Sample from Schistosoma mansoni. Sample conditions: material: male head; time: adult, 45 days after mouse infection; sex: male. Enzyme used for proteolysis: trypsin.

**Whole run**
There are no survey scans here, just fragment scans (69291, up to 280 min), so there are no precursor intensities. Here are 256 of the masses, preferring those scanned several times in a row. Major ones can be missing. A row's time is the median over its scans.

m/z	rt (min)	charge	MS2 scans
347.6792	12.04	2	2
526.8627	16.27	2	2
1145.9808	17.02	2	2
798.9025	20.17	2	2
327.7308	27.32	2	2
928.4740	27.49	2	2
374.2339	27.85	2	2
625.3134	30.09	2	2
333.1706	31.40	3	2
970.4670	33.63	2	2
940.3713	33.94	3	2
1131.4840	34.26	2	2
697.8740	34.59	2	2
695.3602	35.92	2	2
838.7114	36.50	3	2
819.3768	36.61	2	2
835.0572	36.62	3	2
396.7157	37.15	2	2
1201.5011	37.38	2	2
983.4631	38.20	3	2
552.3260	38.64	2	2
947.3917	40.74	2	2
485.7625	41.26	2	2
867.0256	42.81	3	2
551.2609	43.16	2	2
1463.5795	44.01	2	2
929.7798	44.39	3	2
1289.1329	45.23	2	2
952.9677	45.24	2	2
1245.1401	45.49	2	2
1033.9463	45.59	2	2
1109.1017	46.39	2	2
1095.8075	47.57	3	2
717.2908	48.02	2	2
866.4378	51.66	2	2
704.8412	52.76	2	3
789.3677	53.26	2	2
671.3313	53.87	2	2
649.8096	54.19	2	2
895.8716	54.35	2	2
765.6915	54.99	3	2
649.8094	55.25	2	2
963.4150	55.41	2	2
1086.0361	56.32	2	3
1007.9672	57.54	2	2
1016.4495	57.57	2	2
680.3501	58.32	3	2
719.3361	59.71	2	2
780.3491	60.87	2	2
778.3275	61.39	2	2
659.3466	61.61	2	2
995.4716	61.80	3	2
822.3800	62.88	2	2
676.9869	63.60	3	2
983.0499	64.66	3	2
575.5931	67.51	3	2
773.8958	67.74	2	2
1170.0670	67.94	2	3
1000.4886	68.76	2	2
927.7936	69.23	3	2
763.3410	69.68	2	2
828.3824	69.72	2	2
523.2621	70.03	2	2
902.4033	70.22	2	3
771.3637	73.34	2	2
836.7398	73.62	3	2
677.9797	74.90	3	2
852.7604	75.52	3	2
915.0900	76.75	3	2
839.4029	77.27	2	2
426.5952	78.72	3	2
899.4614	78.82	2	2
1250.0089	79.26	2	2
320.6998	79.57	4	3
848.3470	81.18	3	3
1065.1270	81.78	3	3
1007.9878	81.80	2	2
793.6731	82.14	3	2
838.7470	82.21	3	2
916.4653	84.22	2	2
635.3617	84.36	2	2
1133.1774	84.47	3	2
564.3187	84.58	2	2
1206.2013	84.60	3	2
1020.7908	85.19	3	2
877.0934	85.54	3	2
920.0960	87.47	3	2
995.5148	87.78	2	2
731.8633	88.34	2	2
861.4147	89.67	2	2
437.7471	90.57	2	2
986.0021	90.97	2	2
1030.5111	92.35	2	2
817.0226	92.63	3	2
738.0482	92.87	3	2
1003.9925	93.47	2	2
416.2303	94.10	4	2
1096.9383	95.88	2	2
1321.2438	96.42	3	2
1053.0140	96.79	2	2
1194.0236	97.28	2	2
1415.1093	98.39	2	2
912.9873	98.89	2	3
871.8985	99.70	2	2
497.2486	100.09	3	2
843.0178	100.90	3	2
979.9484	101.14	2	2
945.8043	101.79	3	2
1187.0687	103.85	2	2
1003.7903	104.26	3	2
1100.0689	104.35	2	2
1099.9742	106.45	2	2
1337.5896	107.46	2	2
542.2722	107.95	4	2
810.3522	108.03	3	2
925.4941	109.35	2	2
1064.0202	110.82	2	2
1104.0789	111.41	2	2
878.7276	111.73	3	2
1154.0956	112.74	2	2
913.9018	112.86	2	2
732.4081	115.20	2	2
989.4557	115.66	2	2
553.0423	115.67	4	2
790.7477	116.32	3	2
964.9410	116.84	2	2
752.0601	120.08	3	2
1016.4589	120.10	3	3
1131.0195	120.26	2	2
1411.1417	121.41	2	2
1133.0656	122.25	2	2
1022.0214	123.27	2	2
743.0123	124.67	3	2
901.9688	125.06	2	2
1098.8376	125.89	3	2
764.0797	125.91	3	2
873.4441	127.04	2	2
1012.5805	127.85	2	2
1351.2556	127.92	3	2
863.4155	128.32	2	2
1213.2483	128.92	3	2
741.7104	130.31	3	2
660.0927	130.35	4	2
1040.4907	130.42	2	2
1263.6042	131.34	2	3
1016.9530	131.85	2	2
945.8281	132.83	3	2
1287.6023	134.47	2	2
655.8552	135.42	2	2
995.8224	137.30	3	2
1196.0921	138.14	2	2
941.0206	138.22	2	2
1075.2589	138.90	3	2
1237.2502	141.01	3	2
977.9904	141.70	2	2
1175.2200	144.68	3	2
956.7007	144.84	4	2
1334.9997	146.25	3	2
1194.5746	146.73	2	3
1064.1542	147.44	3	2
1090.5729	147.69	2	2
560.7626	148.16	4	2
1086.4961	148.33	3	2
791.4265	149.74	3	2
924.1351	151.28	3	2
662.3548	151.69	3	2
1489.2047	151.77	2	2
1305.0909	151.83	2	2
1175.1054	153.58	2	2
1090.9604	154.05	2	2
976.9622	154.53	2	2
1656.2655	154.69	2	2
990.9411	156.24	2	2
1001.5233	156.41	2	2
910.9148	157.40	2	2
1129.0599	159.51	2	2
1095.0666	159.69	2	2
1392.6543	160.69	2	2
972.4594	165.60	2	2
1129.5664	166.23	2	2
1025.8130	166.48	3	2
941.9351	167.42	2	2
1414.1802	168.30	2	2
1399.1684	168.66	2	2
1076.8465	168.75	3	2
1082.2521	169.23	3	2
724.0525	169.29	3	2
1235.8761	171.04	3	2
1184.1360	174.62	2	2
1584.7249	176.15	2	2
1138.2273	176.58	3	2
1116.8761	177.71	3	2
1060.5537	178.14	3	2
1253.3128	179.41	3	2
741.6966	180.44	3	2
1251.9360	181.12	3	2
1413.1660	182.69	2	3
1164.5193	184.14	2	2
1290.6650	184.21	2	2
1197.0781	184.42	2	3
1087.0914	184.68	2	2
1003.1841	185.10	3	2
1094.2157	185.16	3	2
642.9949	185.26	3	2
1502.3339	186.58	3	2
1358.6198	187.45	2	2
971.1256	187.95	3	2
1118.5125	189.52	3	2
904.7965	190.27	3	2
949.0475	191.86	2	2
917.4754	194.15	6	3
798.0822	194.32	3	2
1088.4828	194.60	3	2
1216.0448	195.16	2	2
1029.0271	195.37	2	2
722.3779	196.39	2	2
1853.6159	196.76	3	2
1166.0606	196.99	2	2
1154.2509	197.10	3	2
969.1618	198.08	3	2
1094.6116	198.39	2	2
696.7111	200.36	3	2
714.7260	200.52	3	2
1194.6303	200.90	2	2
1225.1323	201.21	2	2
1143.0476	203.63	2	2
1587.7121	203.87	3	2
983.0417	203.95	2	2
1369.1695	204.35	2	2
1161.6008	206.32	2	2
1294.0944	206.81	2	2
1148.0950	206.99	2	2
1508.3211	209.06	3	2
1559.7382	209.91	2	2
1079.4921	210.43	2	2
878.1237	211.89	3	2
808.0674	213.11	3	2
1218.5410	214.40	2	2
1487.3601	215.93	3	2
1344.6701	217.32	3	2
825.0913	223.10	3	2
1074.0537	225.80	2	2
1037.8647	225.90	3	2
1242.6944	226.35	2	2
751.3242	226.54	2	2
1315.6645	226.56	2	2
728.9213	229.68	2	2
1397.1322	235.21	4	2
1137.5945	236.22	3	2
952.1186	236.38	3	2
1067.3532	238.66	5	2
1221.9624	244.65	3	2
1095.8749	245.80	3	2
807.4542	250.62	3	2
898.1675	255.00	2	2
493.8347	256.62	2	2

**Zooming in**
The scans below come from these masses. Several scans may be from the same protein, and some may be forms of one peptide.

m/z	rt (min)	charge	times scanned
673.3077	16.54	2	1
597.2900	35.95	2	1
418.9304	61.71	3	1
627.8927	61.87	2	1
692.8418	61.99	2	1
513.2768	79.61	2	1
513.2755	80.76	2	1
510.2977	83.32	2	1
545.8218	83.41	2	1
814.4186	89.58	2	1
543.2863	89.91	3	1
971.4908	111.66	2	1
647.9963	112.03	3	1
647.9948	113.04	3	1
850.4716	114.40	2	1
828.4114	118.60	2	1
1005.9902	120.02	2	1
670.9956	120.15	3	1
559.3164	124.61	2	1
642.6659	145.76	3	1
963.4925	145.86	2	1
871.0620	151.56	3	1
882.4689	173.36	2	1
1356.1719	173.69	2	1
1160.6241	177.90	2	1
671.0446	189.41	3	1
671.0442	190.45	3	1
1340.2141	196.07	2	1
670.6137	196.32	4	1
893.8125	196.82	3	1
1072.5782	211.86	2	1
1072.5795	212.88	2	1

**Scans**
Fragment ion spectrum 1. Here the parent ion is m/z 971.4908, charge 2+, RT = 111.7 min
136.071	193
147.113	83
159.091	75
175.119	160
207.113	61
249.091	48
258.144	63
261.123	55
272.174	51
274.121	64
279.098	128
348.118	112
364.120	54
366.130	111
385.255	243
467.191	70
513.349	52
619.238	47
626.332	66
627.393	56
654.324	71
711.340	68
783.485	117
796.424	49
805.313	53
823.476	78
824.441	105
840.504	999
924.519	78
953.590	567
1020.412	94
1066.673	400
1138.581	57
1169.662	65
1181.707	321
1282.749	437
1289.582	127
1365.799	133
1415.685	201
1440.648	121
Ion assignments: y1 at 175.119, int(M[Oxidation]T) at 249.091, b2 at 279.098, b3-H2O at 348.118, int(M[Oxidation]TD) at 364.120, b3 at 366.130, y3 at 385.255, y4 at 513.349, y5 at 627.393, y7 at 783.485, y8-NH3 at 823.476, y8 at 840.504, y9 at 953.590, y10 at 1066.673, y11 at 1181.707, y12 at 1282.749
Ranking:
1. YDSFM[Oxidation]TDLIGGVNKPLR: very strong, 99%

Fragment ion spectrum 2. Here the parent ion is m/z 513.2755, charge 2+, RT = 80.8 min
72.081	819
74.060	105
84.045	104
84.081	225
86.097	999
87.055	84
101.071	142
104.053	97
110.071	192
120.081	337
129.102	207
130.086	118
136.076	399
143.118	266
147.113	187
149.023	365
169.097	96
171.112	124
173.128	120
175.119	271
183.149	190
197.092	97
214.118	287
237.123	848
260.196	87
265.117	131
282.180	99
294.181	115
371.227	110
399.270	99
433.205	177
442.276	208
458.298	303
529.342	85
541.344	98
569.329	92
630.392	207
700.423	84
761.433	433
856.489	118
Ion assignments: a1 at 74.060, immonium Q-NH3 at 84.045, immonium L/I at 86.097, immonium Q at 101.071, immonium M at 104.053, immonium Y at 136.076, y1 at 175.119, a2 at 237.123, b2 at 265.117, y4 at 529.342, y5 at 630.392, y6 at 761.433
Ranking:
1. TYMTLLQR: very strong, 99%

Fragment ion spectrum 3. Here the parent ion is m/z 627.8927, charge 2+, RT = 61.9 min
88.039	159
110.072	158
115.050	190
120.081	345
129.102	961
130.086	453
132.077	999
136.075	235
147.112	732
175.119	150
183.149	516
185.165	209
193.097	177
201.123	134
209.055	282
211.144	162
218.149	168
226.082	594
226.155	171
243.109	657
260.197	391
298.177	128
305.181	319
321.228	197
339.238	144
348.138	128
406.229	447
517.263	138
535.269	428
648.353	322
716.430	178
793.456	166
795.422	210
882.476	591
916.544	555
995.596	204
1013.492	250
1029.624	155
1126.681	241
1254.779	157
Ion assignments: y1-H2O at 129.102, y1-NH3 at 130.086, y1 at 147.112, b2 at 226.155, y2 at 260.197, int(PIS) at 298.177, b3-H2O at 321.228, b3 at 339.238, y7 at 716.430, b8-H2O at 793.456, y9 at 916.544, b10 at 995.596, y10 at 1029.624, y11 at 1126.681, p at 1254.779
Ranking:
1. KPISLGNTAILK: very strong, 99%
Looks chimeric with: NQMSFIETSAK/2 at m/z 628.30, with y2 at 218.149, b2 at 243.109, y3 at 305.181, y4 at 406.229, y5 at 535.269, y6 at 648.353, y7 at 795.422, y9 at 1013.492

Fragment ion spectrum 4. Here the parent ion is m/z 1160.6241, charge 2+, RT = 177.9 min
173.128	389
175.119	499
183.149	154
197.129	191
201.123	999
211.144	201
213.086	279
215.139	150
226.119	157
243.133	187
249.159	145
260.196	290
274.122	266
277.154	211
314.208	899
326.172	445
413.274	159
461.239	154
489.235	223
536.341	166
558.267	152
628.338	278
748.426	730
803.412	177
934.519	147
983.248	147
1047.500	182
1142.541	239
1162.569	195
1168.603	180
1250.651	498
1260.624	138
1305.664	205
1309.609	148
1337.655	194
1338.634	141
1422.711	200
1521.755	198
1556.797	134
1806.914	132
Ion assignments: a2 at 173.128, int(VP) at 197.129, b2 at 201.123, int(PD) at 213.086, int(LY-CO) at 249.159, y2 at 260.196, int(LY) at 277.154, b3 at 314.208, int(PDL) at 326.172, b4 at 413.274, int(PDLY) at 489.235, y4 at 536.341, y6 at 748.426, b8 at 803.412, y8 at 934.519, y10 at 1168.603, y11 at 1305.664, y16 at 1806.914
Ranking:
1. SLLVTSSDVIHSFSVPDLYIK: very strong, 99%

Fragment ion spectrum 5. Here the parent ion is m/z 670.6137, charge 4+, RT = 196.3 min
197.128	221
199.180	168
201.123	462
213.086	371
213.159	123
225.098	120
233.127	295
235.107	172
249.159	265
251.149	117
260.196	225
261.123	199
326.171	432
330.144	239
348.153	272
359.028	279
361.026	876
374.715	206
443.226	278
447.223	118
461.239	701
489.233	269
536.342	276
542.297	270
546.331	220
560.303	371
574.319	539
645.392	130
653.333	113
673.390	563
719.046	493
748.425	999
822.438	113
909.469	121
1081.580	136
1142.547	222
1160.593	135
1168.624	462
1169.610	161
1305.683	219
Compared with scan 4, this peptide measures about 359.19 Da heavier. Recurring here: scan 4's y2, y4, y6, y10 and y11. Moved by the same mass: that scan's b2 to 560.303 (b5 here), b3 to 673.390 (b6 here).
Ion assignments: b2 at 197.128, y2 at 260.196, int(PDL) at 326.171, int(PYS-H2O) at 330.144, int(PYS) at 348.153, y6 2+ at 374.715, b4 at 447.223, int(PYSL) at 461.239, int(PDLY) at 489.233, y4 at 536.342, b5-H2O at 542.297, b5 at 560.303, int(PYSLL) at 574.319, a6 at 645.392, b6 at 673.390, y6 at 748.425, y9 at 1081.580, y10 at 1168.624, y11 at 1305.683
Ranking:
1. VPYSLLVTSSDVIHSFSVPDLYIK: strong, 90%

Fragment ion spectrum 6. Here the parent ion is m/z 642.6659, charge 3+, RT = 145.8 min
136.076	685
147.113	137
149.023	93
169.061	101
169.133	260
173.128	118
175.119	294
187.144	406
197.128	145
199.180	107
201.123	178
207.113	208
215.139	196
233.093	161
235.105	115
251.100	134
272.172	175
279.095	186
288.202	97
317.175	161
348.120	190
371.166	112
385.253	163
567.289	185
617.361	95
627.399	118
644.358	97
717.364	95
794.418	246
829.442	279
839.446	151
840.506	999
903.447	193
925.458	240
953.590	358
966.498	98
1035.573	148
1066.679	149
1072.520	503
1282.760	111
Compared with scan 1, this peptide measures about 15.99 Da lighter. The peaks in common include that scan's b2, y1, y3, y5, y8, y9, y10 and y12.
Ion assignments: immonium Y at 136.076, y1 at 175.119, a2 at 251.100, b2 at 279.095, y2 at 288.202, b3-H2O at 348.120, y3 at 385.253, y5 at 627.399, y8 at 840.506, y9 at 953.590, y10 at 1066.679, y12 at 1282.760
Ranking:
1. YDSFMTDLIGGVNKPLR: very strong, 99%

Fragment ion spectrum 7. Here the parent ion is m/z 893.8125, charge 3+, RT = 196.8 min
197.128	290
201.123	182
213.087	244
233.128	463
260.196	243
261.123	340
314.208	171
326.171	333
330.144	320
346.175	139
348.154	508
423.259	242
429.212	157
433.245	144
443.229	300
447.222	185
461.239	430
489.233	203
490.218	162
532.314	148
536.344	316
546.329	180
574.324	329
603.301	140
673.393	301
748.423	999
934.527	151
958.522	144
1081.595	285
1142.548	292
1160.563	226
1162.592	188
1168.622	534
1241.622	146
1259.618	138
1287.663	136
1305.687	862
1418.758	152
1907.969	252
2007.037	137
The same neutral mass as scan 5, at another charge and at about the same time. Shared peaks include that scan's b4, b6, y2, y4, y6, y9, y10 and y11.
Ion assignments: b2 at 197.128, int(SL) at 201.123, int(PD) at 213.087, int(PY-CO) at 233.128, y2 at 260.196, int(PY) at 261.123, int(SLL) at 314.208, int(PDL) at 326.171, int(PYS-H2O) at 330.144, int(PYS) at 348.154, y3 at 423.259, b4-H2O at 429.212, b4 at 447.222, int(PYSL) at 461.239, int(PDLY) at 489.233, y4 at 536.344, int(PYSLL) at 574.324, b6 at 673.393, y6 at 748.423, y8 at 934.527, y9 at 1081.595, b11 at 1162.592, y10 at 1168.622, y11-H2O at 1287.663, y11 at 1305.687, y12 at 1418.758, y17 at 1907.969, y18 at 2007.037
Ranking:
1. VPYSLLVTSSDVIHSFSVPDLYIK: very strong, 99%

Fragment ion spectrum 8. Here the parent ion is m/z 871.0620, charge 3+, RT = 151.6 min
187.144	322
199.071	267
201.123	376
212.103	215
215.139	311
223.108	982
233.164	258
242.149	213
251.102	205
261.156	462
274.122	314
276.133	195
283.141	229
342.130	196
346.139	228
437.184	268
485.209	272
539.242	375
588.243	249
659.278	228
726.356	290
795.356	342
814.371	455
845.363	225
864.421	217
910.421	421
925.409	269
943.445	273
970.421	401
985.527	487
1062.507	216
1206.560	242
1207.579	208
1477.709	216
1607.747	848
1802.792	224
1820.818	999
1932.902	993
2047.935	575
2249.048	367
Ion assignments: b2-H2O at 199.071, int(PDE) at 342.130, b3-H2O at 346.139, y12-H2O 2+ at 795.356, y14 2+ at 910.421, y12 at 1607.747, y14-NH3 at 1802.792, y15 at 1932.902, y16 at 2047.935
Ranking:
1. ESFAEDLPDEFFEHTEEDIRR: weak, 60%

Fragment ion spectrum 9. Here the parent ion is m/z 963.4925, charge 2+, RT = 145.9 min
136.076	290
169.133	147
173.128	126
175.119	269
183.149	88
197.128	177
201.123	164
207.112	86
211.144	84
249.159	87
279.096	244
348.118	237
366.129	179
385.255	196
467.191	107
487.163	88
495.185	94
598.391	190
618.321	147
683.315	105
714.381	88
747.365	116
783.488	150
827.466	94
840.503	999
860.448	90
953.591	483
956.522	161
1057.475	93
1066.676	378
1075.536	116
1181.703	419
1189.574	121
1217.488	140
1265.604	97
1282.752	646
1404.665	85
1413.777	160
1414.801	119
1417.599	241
Same neutral mass as scan 6, in a different charge state and at about the same time. Shared peaks include that scan's b2, y1, y3, y8, y9, y10 and y12.
Ion assignments: immonium Y at 136.076, y1 at 175.119, int(PL-CO) at 183.149, int(PL) at 211.144, b2 at 279.096, b3-H2O at 348.118, b3 at 366.129, y3 at 385.255, b4-H2O at 495.185, y7 at 783.488, y8 at 840.503, y9 at 953.591, y10 at 1066.676, y11 at 1181.703, y12 at 1282.752, y13 at 1413.777
Ranking:
1. YDSFMTDLIGGVNKPLR: very strong, 99%

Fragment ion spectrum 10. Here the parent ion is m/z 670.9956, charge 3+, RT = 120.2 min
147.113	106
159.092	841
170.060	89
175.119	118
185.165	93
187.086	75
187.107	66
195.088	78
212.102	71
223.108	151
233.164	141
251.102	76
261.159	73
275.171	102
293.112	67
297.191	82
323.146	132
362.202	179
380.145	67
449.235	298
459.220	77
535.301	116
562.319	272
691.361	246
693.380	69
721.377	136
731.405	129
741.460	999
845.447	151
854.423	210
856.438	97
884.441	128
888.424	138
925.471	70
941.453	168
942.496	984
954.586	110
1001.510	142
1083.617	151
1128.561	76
Ion assignments: y1 at 147.113, immonium W at 159.092, a2 at 185.165, int(GH) at 195.088, int(SY-CO) at 223.108, int(SY) at 251.102, y3 at 275.171, int(YE) at 293.112, int(GHQ) at 323.146, y4 at 362.202, int(SYE) at 380.145, y5 at 449.235, b5 at 535.301, y6 at 562.319, y7 at 691.361, a6 at 693.380, b6 at 721.377, y8 at 854.423, b7 at 884.441, y9 at 941.453
Ranking:
1. VIGHQWYWSYELSSGAK: very strong, 99%

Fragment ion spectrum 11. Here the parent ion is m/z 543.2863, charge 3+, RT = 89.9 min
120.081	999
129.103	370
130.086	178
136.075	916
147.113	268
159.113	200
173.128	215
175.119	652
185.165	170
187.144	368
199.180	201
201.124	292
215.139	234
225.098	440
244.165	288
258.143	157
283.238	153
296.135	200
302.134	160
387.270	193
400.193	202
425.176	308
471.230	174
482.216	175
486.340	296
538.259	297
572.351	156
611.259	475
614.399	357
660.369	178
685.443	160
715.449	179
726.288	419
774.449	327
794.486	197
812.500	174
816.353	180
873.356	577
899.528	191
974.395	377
Ion assignments: immonium Y at 136.075, y1 at 175.119, b2 at 225.098, b3 at 296.135, y3 at 387.270, b4 at 425.176, y4 at 486.340, b5 at 538.259, y5 at 614.399, y6 at 715.449, y7-H2O at 794.486, y7 at 812.500, b7 at 816.353
Ranking:
1. SHAELYDPTQVIVR: very strong, 99%

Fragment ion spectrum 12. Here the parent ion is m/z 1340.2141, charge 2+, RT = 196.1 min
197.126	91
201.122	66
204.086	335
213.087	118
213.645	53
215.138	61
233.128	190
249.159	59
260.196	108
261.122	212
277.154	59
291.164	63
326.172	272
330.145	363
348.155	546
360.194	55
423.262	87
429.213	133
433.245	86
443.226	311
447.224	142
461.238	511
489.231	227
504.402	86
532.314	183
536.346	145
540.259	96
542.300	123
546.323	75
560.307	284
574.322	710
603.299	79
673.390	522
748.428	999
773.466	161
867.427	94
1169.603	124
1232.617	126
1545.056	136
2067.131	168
The same neutral mass as scan 7, in a different charge state. Shared peaks include that scan's b2, b4, b6, y2, y3, y4 and y6.
Ion assignments: b2 at 197.126, y2 at 260.196, int(PDL) at 326.172, int(PYS-H2O) at 330.145, int(PYS) at 348.155, b3 at 360.194, y3 at 423.262, b4-H2O at 429.213, b4 at 447.224, int(PYSL) at 461.238, int(PDLY) at 489.231, a5 at 532.314, y4 at 536.346, b5-H2O at 542.300, b5 at 560.307, int(PYSLL) at 574.322, b6 at 673.390, y6 at 748.428
Ranking:
1. VPYSLLVTSSDVIHSFSVPDLYIK: strong, 90%

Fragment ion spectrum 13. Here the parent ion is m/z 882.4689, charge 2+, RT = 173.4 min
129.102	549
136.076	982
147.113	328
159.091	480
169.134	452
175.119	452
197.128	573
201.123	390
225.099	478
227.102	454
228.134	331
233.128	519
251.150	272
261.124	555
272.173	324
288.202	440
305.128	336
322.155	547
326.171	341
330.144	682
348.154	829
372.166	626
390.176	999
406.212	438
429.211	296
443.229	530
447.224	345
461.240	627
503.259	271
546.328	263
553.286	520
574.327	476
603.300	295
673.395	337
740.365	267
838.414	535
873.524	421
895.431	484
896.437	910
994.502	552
Compared with scan 12, this peptide measures about 915.49 Da lighter. The peaks in common include that scan's b2, b4 and b6.
Ion assignments: immonium Y at 136.076, a2 at 169.134, b2 at 197.128, int(PYS-H2O) at 330.144, int(PYS) at 348.154, y3-H2O at 372.166, y3 at 390.176, b4-H2O at 429.211, b4 at 447.224, int(PYSL) at 461.240, y4 at 503.259, int(PYSLL) at 574.327, b6 at 673.395, b8 at 873.524
Ranking:
1. VPYSLLVTSSDVIHSF: strong, 85%

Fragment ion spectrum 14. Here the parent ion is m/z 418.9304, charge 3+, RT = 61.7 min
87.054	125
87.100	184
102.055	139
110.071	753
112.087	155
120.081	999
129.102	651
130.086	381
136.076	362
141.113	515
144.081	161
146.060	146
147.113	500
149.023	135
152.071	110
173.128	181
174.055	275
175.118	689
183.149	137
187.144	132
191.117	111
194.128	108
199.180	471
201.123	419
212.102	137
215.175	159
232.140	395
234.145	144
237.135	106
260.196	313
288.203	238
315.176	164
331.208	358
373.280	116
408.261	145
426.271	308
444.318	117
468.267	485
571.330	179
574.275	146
Ion assignments: immonium N at 87.054, y1-H2O at 129.102, y1-NH3 at 130.086, y1 at 147.113, y3 2+ at 187.144, y2 at 260.196, y3 at 373.280, b4-H2O at 408.261, b4 at 426.271, y4 at 444.318
Ranking:
1. KPISLGNTAILK: strong, 90%

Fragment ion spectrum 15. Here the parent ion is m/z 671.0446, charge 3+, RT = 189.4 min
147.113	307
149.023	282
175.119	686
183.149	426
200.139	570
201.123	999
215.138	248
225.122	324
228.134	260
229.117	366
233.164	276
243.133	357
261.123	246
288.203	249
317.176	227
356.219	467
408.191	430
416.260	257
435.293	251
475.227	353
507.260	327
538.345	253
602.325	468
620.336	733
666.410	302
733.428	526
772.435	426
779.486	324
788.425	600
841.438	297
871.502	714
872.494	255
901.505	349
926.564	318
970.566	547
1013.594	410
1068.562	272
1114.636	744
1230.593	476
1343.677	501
Ion assignments: y1 at 147.113, a2 at 183.149, b6 at 733.428, y7 at 841.438, y10 at 1068.562
Ranking:
1. LPYFVIPIGGLAC[Carbamidomethyl]LVNHK: strong, 90%

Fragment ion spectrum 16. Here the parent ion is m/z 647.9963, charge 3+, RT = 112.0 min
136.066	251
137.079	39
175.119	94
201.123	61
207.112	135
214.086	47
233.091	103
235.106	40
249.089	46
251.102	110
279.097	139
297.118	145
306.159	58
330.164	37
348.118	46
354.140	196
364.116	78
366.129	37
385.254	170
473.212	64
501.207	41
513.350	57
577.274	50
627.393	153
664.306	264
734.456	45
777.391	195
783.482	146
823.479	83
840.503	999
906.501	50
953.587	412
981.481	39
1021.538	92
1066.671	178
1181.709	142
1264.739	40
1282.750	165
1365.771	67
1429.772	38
The same neutral mass as scan 1, in a different charge state and at about the same time. Shared peaks include scan 1's y4, y5, y7, y8, y9, y10, y11 and y12.
Ion assignments: y1 at 175.119, int(SF-CO) at 207.112, int(SF) at 235.106, int(M[Oxidation]T) at 249.089, a2 at 251.102, b2 at 279.097, int(TDL) at 330.164, b3-H2O at 348.118, int(M[Oxidation]TD) at 364.116, b3 at 366.129, y3 at 385.254, y4 at 513.350, y5 at 627.393, y7 at 783.482, y8-NH3 at 823.479, y8 at 840.503, y9 at 953.587, y10 at 1066.671, y11 at 1181.709, y12-H2O at 1264.739, y12 at 1282.750, y13 at 1429.772
Ranking:
1. YDSFM[Oxidation]TDLIGGVNKPLR: very strong, 99%

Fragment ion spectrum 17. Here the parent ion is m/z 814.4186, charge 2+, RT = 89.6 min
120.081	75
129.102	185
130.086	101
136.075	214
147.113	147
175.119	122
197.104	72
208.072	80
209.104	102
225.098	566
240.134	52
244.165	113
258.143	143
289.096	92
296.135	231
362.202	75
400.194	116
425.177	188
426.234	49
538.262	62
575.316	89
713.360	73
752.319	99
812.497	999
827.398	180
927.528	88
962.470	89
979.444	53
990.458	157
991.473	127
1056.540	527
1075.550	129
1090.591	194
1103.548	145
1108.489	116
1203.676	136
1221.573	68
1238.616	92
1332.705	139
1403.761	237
Same neutral mass as scan 11, in a different charge state and at about the same time. Recurring here: that scan's b2, b3, b4, b5, y1 and y7.
Ion assignments: immonium Y at 136.075, y1 at 175.119, a2 at 197.104, int(HA) at 209.104, b2 at 225.098, b3 at 296.135, b4 at 425.177, int(PTQV) at 426.234, b5 at 538.262, y7 at 812.497, y8 at 927.528, y9 at 1090.591, y10 at 1203.676, y11 at 1332.705, y12 at 1403.761
Ranking:
1. SHAELYDPTQVIVR: strong, 90%

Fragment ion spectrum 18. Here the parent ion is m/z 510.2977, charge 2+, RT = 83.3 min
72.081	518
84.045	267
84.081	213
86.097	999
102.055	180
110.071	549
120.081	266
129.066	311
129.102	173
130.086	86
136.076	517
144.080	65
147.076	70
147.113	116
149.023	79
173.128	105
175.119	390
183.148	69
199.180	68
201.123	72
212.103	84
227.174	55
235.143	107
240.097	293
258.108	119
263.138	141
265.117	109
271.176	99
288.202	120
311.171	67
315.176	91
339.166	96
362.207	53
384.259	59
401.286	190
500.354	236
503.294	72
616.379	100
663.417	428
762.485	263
Ion assignments: immonium V at 72.081, immonium E-H2O at 84.045, immonium L/I at 86.097, a1 at 102.055, immonium Y at 136.076, y1 at 175.119, int(LL-CO) at 199.180, int(LL) at 227.174, int(VY-CO) at 235.143, b2-H2O at 240.097, b2 at 258.108, int(VY) at 263.138, y2-NH3 at 271.176, y2 at 288.202, b3-H2O at 339.166, int(VYV) at 362.207, y3-NH3 at 384.259, y3 at 401.286, y4 at 500.354, y5 at 663.417, y6 at 762.485
Ranking:
1. EQVYVLLR: very strong, 99%

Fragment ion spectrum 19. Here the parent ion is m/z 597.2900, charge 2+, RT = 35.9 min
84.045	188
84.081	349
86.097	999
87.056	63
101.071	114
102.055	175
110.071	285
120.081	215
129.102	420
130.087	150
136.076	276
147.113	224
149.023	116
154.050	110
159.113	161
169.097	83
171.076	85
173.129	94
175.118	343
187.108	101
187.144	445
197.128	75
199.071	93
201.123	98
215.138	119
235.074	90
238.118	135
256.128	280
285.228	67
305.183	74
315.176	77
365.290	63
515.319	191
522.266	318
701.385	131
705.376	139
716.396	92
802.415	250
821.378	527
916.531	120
Ion assignments: immonium Y at 136.076, a2 at 159.113, b2-H2O at 169.097, y1 at 175.118, b2 at 187.108, b3-H2O at 256.128, y4 at 522.266, y7 at 821.378
Ranking:
1. VSSVPSDYPSR: strong, 90%

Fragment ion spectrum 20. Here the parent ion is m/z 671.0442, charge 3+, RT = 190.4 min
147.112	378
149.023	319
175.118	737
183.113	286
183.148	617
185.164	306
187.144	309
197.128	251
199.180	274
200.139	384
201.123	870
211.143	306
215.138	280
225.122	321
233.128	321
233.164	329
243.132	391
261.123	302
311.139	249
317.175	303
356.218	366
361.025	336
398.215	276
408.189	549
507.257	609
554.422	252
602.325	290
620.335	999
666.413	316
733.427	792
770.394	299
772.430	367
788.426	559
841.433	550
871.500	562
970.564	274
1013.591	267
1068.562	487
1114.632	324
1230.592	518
Same precursor as scan 15. The peaks in common include that scan's b6, y1, y7 and y10.
Ion assignments: y1 at 147.112, a2 at 183.148, b2 at 211.143, y3 at 398.215, int(PYF) at 408.189, int(PYFV) at 507.257, b5-H2O at 602.325, b5 at 620.335, b6 at 733.427, y6 at 770.394, y7 at 841.433, y10 at 1068.562
Ranking:
1. LPYFVIPIGGLAC[Carbamidomethyl]LVNHK: strong, 90%

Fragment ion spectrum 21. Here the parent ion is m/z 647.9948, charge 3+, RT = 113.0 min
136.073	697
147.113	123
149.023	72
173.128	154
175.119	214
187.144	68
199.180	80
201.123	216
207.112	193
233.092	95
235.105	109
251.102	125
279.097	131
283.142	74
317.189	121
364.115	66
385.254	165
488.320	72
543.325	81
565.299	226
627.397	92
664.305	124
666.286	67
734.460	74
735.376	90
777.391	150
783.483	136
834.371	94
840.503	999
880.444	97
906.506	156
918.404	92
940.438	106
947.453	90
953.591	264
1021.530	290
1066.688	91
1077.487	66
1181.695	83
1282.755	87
The same neutral mass as scan 1, in a different charge state. The peaks in common include scan 1's y3, y5, y7, y8, y9, y10, y11 and y12.
Ion assignments: immonium Y at 136.073, y1 at 175.119, int(SF-CO) at 207.112, int(SF) at 235.105, a2 at 251.102, b2 at 279.097, int(M[Oxidation]TD) at 364.115, y3 at 385.254, y5 at 627.397, y7 at 783.483, y8 at 840.503, y9 at 953.591, y10 at 1066.688, y11 at 1181.695, y12 at 1282.755
Ranking:
1. YDSFM[Oxidation]TDLIGGVNKPLR: very strong, 99%

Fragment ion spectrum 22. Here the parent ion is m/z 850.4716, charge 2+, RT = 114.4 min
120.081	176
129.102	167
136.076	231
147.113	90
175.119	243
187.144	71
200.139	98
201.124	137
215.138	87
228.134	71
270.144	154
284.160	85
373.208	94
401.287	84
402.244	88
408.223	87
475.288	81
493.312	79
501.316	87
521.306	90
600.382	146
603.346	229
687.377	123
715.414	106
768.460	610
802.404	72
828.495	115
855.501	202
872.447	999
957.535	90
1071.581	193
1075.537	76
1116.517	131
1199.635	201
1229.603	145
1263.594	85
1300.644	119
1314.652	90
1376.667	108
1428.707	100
Ion assignments: immonium F at 120.081, y1-H2O at 129.102, y1 at 147.113, y4 at 475.288, y7 at 768.460, y8 at 855.501
Ranking:
1. FSGQNVLVSPPVNITK: strong, 90%

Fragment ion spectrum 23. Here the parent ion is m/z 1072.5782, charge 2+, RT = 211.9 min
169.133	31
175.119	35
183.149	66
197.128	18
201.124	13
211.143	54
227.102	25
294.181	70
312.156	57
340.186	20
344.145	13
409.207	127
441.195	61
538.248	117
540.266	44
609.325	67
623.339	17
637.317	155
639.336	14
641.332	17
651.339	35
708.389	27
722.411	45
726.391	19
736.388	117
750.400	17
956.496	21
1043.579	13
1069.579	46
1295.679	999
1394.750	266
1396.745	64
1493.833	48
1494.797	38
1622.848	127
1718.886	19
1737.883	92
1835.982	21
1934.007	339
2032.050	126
Ion assignments: int(PV-CO) at 169.133, y1 at 175.119, a2 at 183.149, int(PV) at 197.128, b2 at 211.143, int(PE) at 227.102, int(PPV) at 294.181, int(PVD) at 312.156, int(PEI) at 340.186, int(VDE) at 344.145, int(PPVD) at 409.207, int(PVDE) at 441.195, int(PPVDE) at 538.248, int(PVDEV) at 540.266, a6 at 623.339, int(PPVDEV) at 637.317, y11-H2O 2+ at 639.336, int(PEIMVA) at 641.332, b6 at 651.339, a7 at 722.411, y6 at 726.391, b7 at 750.400, y8 at 956.496, y9 at 1069.579, y11 at 1295.679, y12 at 1394.750, y13 at 1493.833, y14 at 1622.848, y15 at 1737.883, y17 at 1934.007
Ranking:
1. LPPVDEVVPEIMVAYFGLR: very strong, 99%

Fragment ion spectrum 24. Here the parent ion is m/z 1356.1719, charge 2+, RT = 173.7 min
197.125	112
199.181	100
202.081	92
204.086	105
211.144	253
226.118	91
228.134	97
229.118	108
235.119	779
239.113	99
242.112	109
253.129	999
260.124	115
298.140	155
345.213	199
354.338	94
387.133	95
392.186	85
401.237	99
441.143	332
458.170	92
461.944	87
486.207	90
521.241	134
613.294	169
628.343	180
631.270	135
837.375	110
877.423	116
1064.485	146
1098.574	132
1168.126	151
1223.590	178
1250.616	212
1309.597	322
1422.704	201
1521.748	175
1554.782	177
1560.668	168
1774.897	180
Ion assignments: none
Ranking: unassigned

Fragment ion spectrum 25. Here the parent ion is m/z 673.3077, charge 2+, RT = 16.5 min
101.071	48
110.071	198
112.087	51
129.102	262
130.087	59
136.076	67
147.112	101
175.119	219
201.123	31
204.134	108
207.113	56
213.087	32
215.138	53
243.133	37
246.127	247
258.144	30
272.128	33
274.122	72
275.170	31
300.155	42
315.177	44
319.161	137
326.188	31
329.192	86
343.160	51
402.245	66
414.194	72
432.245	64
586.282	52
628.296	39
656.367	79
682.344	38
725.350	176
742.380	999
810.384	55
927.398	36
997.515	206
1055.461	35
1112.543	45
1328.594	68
Ion assignments: immonium Q at 101.071, immonium R-NH3 at 112.087, y1 at 175.119, int(DP) at 213.087, a2 at 246.127, b2 at 274.122, y3 at 329.192, int(PC[Carbamidomethyl]R) at 414.194, y5-NH3 at 628.296, y6-NH3 at 725.350, y6 at 742.380, y8-NH3 at 927.398, y9-NH3 at 1055.461
Ranking:
1. C[Carbamidomethyl]IQSDPC[Carbamidomethyl]RPGR: strong, 90%

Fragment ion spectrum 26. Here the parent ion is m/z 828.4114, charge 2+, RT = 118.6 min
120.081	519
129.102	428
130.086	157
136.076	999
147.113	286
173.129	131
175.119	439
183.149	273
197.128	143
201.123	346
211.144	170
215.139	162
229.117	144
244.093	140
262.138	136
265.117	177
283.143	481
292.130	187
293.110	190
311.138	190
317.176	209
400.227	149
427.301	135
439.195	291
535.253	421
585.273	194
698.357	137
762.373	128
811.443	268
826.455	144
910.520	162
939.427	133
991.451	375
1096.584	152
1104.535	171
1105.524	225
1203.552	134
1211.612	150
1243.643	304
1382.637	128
Ion assignments: immonium F at 120.081, y1-H2O at 129.102, y1-NH3 at 130.086, immonium Y at 136.076, y1 at 147.113, int(ID-CO) at 201.123, int(ID) at 229.117, int(DQ) at 244.093, y2 at 262.138, a2 at 283.143, int(YQ) at 292.130, b2 at 311.138, b3 at 439.195, y4 at 535.253, y6 at 762.373, y8 at 991.451, y9 at 1104.535
Ranking:
1. FYQILNDQVC[Carbamidomethyl]IDK: very strong, 99%

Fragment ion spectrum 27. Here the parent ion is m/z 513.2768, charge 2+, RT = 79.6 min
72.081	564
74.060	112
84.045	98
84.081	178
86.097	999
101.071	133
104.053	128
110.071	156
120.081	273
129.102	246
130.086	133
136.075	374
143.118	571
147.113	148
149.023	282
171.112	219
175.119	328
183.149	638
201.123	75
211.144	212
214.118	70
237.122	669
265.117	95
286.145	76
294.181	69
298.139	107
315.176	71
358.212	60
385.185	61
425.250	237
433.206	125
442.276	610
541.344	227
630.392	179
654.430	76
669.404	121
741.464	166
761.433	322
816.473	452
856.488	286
Same precursor as scan 2. The peaks in common include scan 2's b2, y1, y5 and y6.
Ion assignments: a1 at 74.060, immonium Q-NH3 at 84.045, immonium L/I at 86.097, immonium Q at 101.071, immonium M at 104.053, immonium Y at 136.075, y1 at 175.119, a2 at 237.122, b2 at 265.117, y5 at 630.392, y6 at 761.433
Ranking:
1. TYMTLLQR: strong, 90%
Looks chimeric with: AVDSLVPIGR/2 at m/z 513.80, with b2 at 171.112, y4 at 442.276, y5 at 541.344, y6 at 654.430, y7 at 741.464, y8 at 856.488

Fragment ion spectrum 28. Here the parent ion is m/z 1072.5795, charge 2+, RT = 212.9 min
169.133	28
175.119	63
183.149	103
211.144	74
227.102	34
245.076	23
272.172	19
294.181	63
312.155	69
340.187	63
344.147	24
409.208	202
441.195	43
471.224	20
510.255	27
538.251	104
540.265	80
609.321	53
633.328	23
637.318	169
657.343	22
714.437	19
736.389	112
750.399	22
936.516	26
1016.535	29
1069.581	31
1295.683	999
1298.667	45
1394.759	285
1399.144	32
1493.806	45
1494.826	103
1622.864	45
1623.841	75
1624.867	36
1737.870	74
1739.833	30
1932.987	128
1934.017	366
Same precursor as scan 23. Recurring here: scan 23's y1, y9, y11, y12, y13, y14, y15 and y17.
Ion assignments: y1 at 175.119, a2 at 183.149, b2 at 211.144, int(PE) at 227.102, int(DE) at 245.076, int(PPV) at 294.181, int(PVD) at 312.155, int(PEI) at 340.187, int(VDE) at 344.147, int(PPVD) at 409.208, int(PVDE) at 441.195, int(PEIM) at 471.224, int(PPVDE) at 538.251, int(PVDEV) at 540.265, b6-H2O at 633.328, int(PPVDEV) at 637.318, b7 at 750.399, y9 at 1069.581, y11 at 1295.683, y12 at 1394.759, y13 at 1493.806, y14 at 1622.864, y15 at 1737.870, y17 at 1934.017
Ranking:
1. LPPVDEVVPEIMVAYFGLR: strong, 90%

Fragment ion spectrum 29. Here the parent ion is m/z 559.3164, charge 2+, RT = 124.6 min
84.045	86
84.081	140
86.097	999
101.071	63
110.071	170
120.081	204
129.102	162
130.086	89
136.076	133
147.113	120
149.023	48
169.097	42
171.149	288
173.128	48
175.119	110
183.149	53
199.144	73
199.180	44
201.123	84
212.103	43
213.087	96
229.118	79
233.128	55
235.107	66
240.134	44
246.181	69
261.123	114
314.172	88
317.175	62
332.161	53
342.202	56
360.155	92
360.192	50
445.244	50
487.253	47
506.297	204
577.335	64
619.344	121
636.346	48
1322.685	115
Ion assignments: immonium Q-NH3 at 84.045, immonium K-NH3 at 84.081, immonium L/I at 86.097, immonium Q at 101.071, immonium F at 120.081, y1-H2O at 129.102, y1-NH3 at 130.086, y1 at 147.113, b3-H2O at 240.134, int(PDF) at 360.155, y5 at 619.344
Ranking:
1. GSIQLPDFIK: weak, 60%

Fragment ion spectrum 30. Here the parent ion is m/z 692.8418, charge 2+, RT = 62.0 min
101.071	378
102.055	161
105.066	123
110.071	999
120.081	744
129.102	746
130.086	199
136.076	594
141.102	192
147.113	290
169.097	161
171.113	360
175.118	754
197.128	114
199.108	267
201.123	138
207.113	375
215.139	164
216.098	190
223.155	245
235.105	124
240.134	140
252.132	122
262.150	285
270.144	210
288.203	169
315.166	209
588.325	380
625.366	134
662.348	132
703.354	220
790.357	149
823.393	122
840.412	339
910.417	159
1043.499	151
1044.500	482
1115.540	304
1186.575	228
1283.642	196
Ion assignments: immonium Q at 101.071, immonium H at 110.071, immonium F at 120.081, int(PA-CO) at 141.102, int(PA) at 169.097, a2 at 171.113, y1 at 175.118, b2 at 199.108, int(PAA) at 240.134, b3-H2O at 252.132, b3 at 270.144, y4 at 588.325, y5 at 703.354, y6-NH3 at 823.393, y6 at 840.412, y8 at 1044.500, y9 at 1115.540, y10 at 1186.575
Ranking:
1. TPAAGFHDWVQR: very strong, 99%

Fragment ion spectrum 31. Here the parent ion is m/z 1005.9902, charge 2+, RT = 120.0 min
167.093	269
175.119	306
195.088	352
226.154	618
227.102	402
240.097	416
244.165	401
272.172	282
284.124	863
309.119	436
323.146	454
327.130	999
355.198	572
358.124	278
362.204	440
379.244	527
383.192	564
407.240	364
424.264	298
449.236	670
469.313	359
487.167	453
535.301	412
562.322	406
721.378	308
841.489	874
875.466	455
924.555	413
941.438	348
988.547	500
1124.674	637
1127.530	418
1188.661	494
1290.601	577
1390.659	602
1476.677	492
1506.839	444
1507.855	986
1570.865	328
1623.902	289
Same neutral mass as scan 10, in a different charge state and at about the same time. Recurring here: scan 10's b5, b6, y4, y5 and y6.
Ion assignments: int(GHQ) at 323.146, y4 at 362.204, a4 at 379.244, b4 at 407.240, y5 at 449.236, b5 at 535.301, y6 at 562.322, b6 at 721.378, y10 at 1127.530, y11 at 1290.601, y12 at 1476.677
Ranking:
1. VIGHQWYWSYELSSGAK: strong, 90%

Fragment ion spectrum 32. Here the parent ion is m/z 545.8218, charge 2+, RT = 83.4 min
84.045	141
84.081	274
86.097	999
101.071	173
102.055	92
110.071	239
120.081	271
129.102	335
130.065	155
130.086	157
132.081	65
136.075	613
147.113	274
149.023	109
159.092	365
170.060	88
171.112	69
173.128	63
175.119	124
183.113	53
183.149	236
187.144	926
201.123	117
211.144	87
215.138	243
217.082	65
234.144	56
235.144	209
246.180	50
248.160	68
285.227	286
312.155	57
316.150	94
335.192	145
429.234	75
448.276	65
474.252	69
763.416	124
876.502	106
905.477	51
Ion assignments: immonium E-H2O at 84.045, immonium K-NH3 at 84.081, immonium L/I at 86.097, immonium E at 102.055, y1-H2O at 129.102, y1-NH3 at 130.086, y1 at 147.113, a2 at 187.144, b2 at 215.138, y2 at 234.144, int(SEV) at 316.150, y3 at 335.192, int(ISEV) at 429.234, y4 at 448.276, y7 at 763.416, y8 at 876.502
Ranking:
1. TIISEVITSK: very strong, 99%

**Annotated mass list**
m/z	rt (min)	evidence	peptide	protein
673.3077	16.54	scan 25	C[Carbamidomethyl]IQSDPC[Carbamidomethyl]RPGR	Putative adamts (A disintegrin and metalloprotease) (A0A3Q0KP96)
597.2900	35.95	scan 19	VSSVPSDYPSR	Ubiquitin associated protein 2 (A0A5K4F6F3)
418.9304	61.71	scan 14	KPISLGNTAILK	ATP synthase subunit d, mitochondrial (G4LYX7)
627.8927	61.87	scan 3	KPISLGNTAILK	ATP synthase subunit d, mitochondrial (G4LYX7)
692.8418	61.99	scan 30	TPAAGFHDWVQR	Putative adamts (A disintegrin and metalloprotease) (A0A3Q0KP96)
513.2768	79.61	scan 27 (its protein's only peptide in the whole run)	TYMTLLQR	Acidic leucine-rich nuclear phosphoprotein 32-related protein (G4VMR9) (rests on one peptide)
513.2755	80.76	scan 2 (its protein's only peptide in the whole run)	TYMTLLQR	Acidic leucine-rich nuclear phosphoprotein 32-related protein (G4VMR9) (rests on one peptide)
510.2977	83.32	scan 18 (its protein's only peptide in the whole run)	EQVYVLLR	Enhancer of rudimentary homolog (G4VJD9) (rests on one peptide)
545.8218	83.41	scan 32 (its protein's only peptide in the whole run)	TIISEVITSK	Uncharacterized protein (A0A3Q0KMI6) (rests on one peptide)
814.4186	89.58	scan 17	SHAELYDPTQVIVR	Lysophospholipid acyltransferase 5 (A0A3Q0KSH3)
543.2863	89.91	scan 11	SHAELYDPTQVIVR	Lysophospholipid acyltransferase 5 (A0A3Q0KSH3)
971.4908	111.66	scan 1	YDSFM[Oxidation]TDLIGGVNKPLR	CO2
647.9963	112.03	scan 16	YDSFM[Oxidation]TDLIGGVNKPLR	CO2
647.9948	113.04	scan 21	YDSFM[Oxidation]TDLIGGVNKPLR	CO2
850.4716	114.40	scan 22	FSGQNVLVSPPVNITK	Ubiquitin associated protein 2 (A0A5K4F6F3)
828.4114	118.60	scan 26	FYQILNDQVC[Carbamidomethyl]IDK	Putative adamts (A disintegrin and metalloprotease) (A0A3Q0KP96)
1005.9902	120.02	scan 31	VIGHQWYWSYELSSGAK	CO2
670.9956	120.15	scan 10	VIGHQWYWSYELSSGAK	CO2
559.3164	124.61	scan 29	GSIQLPDFIK (uncertain)	Lysophospholipid acyltransferase 5 (A0A3Q0KSH3), if the peptide is right
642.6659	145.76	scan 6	YDSFMTDLIGGVNKPLR	CO2
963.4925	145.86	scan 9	YDSFMTDLIGGVNKPLR	CO2
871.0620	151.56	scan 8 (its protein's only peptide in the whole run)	ESFAEDLPDEFFEHTEEDIRR (uncertain)	UBX domain-containing protein (A0A5K4F2V0), if the peptide is right (rests on one peptide)
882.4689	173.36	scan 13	VPYSLLVTSSDVIHSF	CO2
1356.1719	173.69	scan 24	unknown	-
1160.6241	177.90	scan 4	SLLVTSSDVIHSFSVPDLYIK	CO2
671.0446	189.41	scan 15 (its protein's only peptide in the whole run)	LPYFVIPIGGLAC[Carbamidomethyl]LVNHK	ER lumen protein-retaining receptor (Q15ER2) (rests on one peptide)
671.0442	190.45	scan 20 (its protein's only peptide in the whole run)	LPYFVIPIGGLAC[Carbamidomethyl]LVNHK	ER lumen protein-retaining receptor (Q15ER2) (rests on one peptide)
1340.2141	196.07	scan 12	VPYSLLVTSSDVIHSFSVPDLYIK	CO2
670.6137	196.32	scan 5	VPYSLLVTSSDVIHSFSVPDLYIK	CO2
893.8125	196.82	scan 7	VPYSLLVTSSDVIHSFSVPDLYIK	CO2
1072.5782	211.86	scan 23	LPPVDEVVPEIMVAYFGLR	ATP synthase subunit d, mitochondrial (G4LYX7)
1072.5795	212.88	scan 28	LPPVDEVVPEIMVAYFGLR	ATP synthase subunit d, mitochondrial (G4LYX7)

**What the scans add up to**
- Scans 1, 4, 5, 6, 7, 9, 10, 12, 13, 16, 21 and 31: 5 peptides of Cytochrome c oxidase subunit 2 (CO2, Q9MD49). These scans cover residues 88-121 and 126-149 of its 197 residues.
- Scans 3, 14, 23 and 28: 2 peptides of ATP synthase subunit d, mitochondrial (G4LYX7). These scans cover residues 127-145 and 154-165 of its 176 residues.
- Scans 19 and 22: 2 peptides of Ubiquitin associated protein 2 (A0A5K4F6F3). These scans cover residues 147-162 and 427-437 of its 905 residues.
- Scans 25, 26 and 30: 3 peptides of Putative adamts (A disintegrin and metalloprotease) (A0A3Q0KP96). These scans cover residues 222-232, 389-400 and 456-468 of its 661 residues.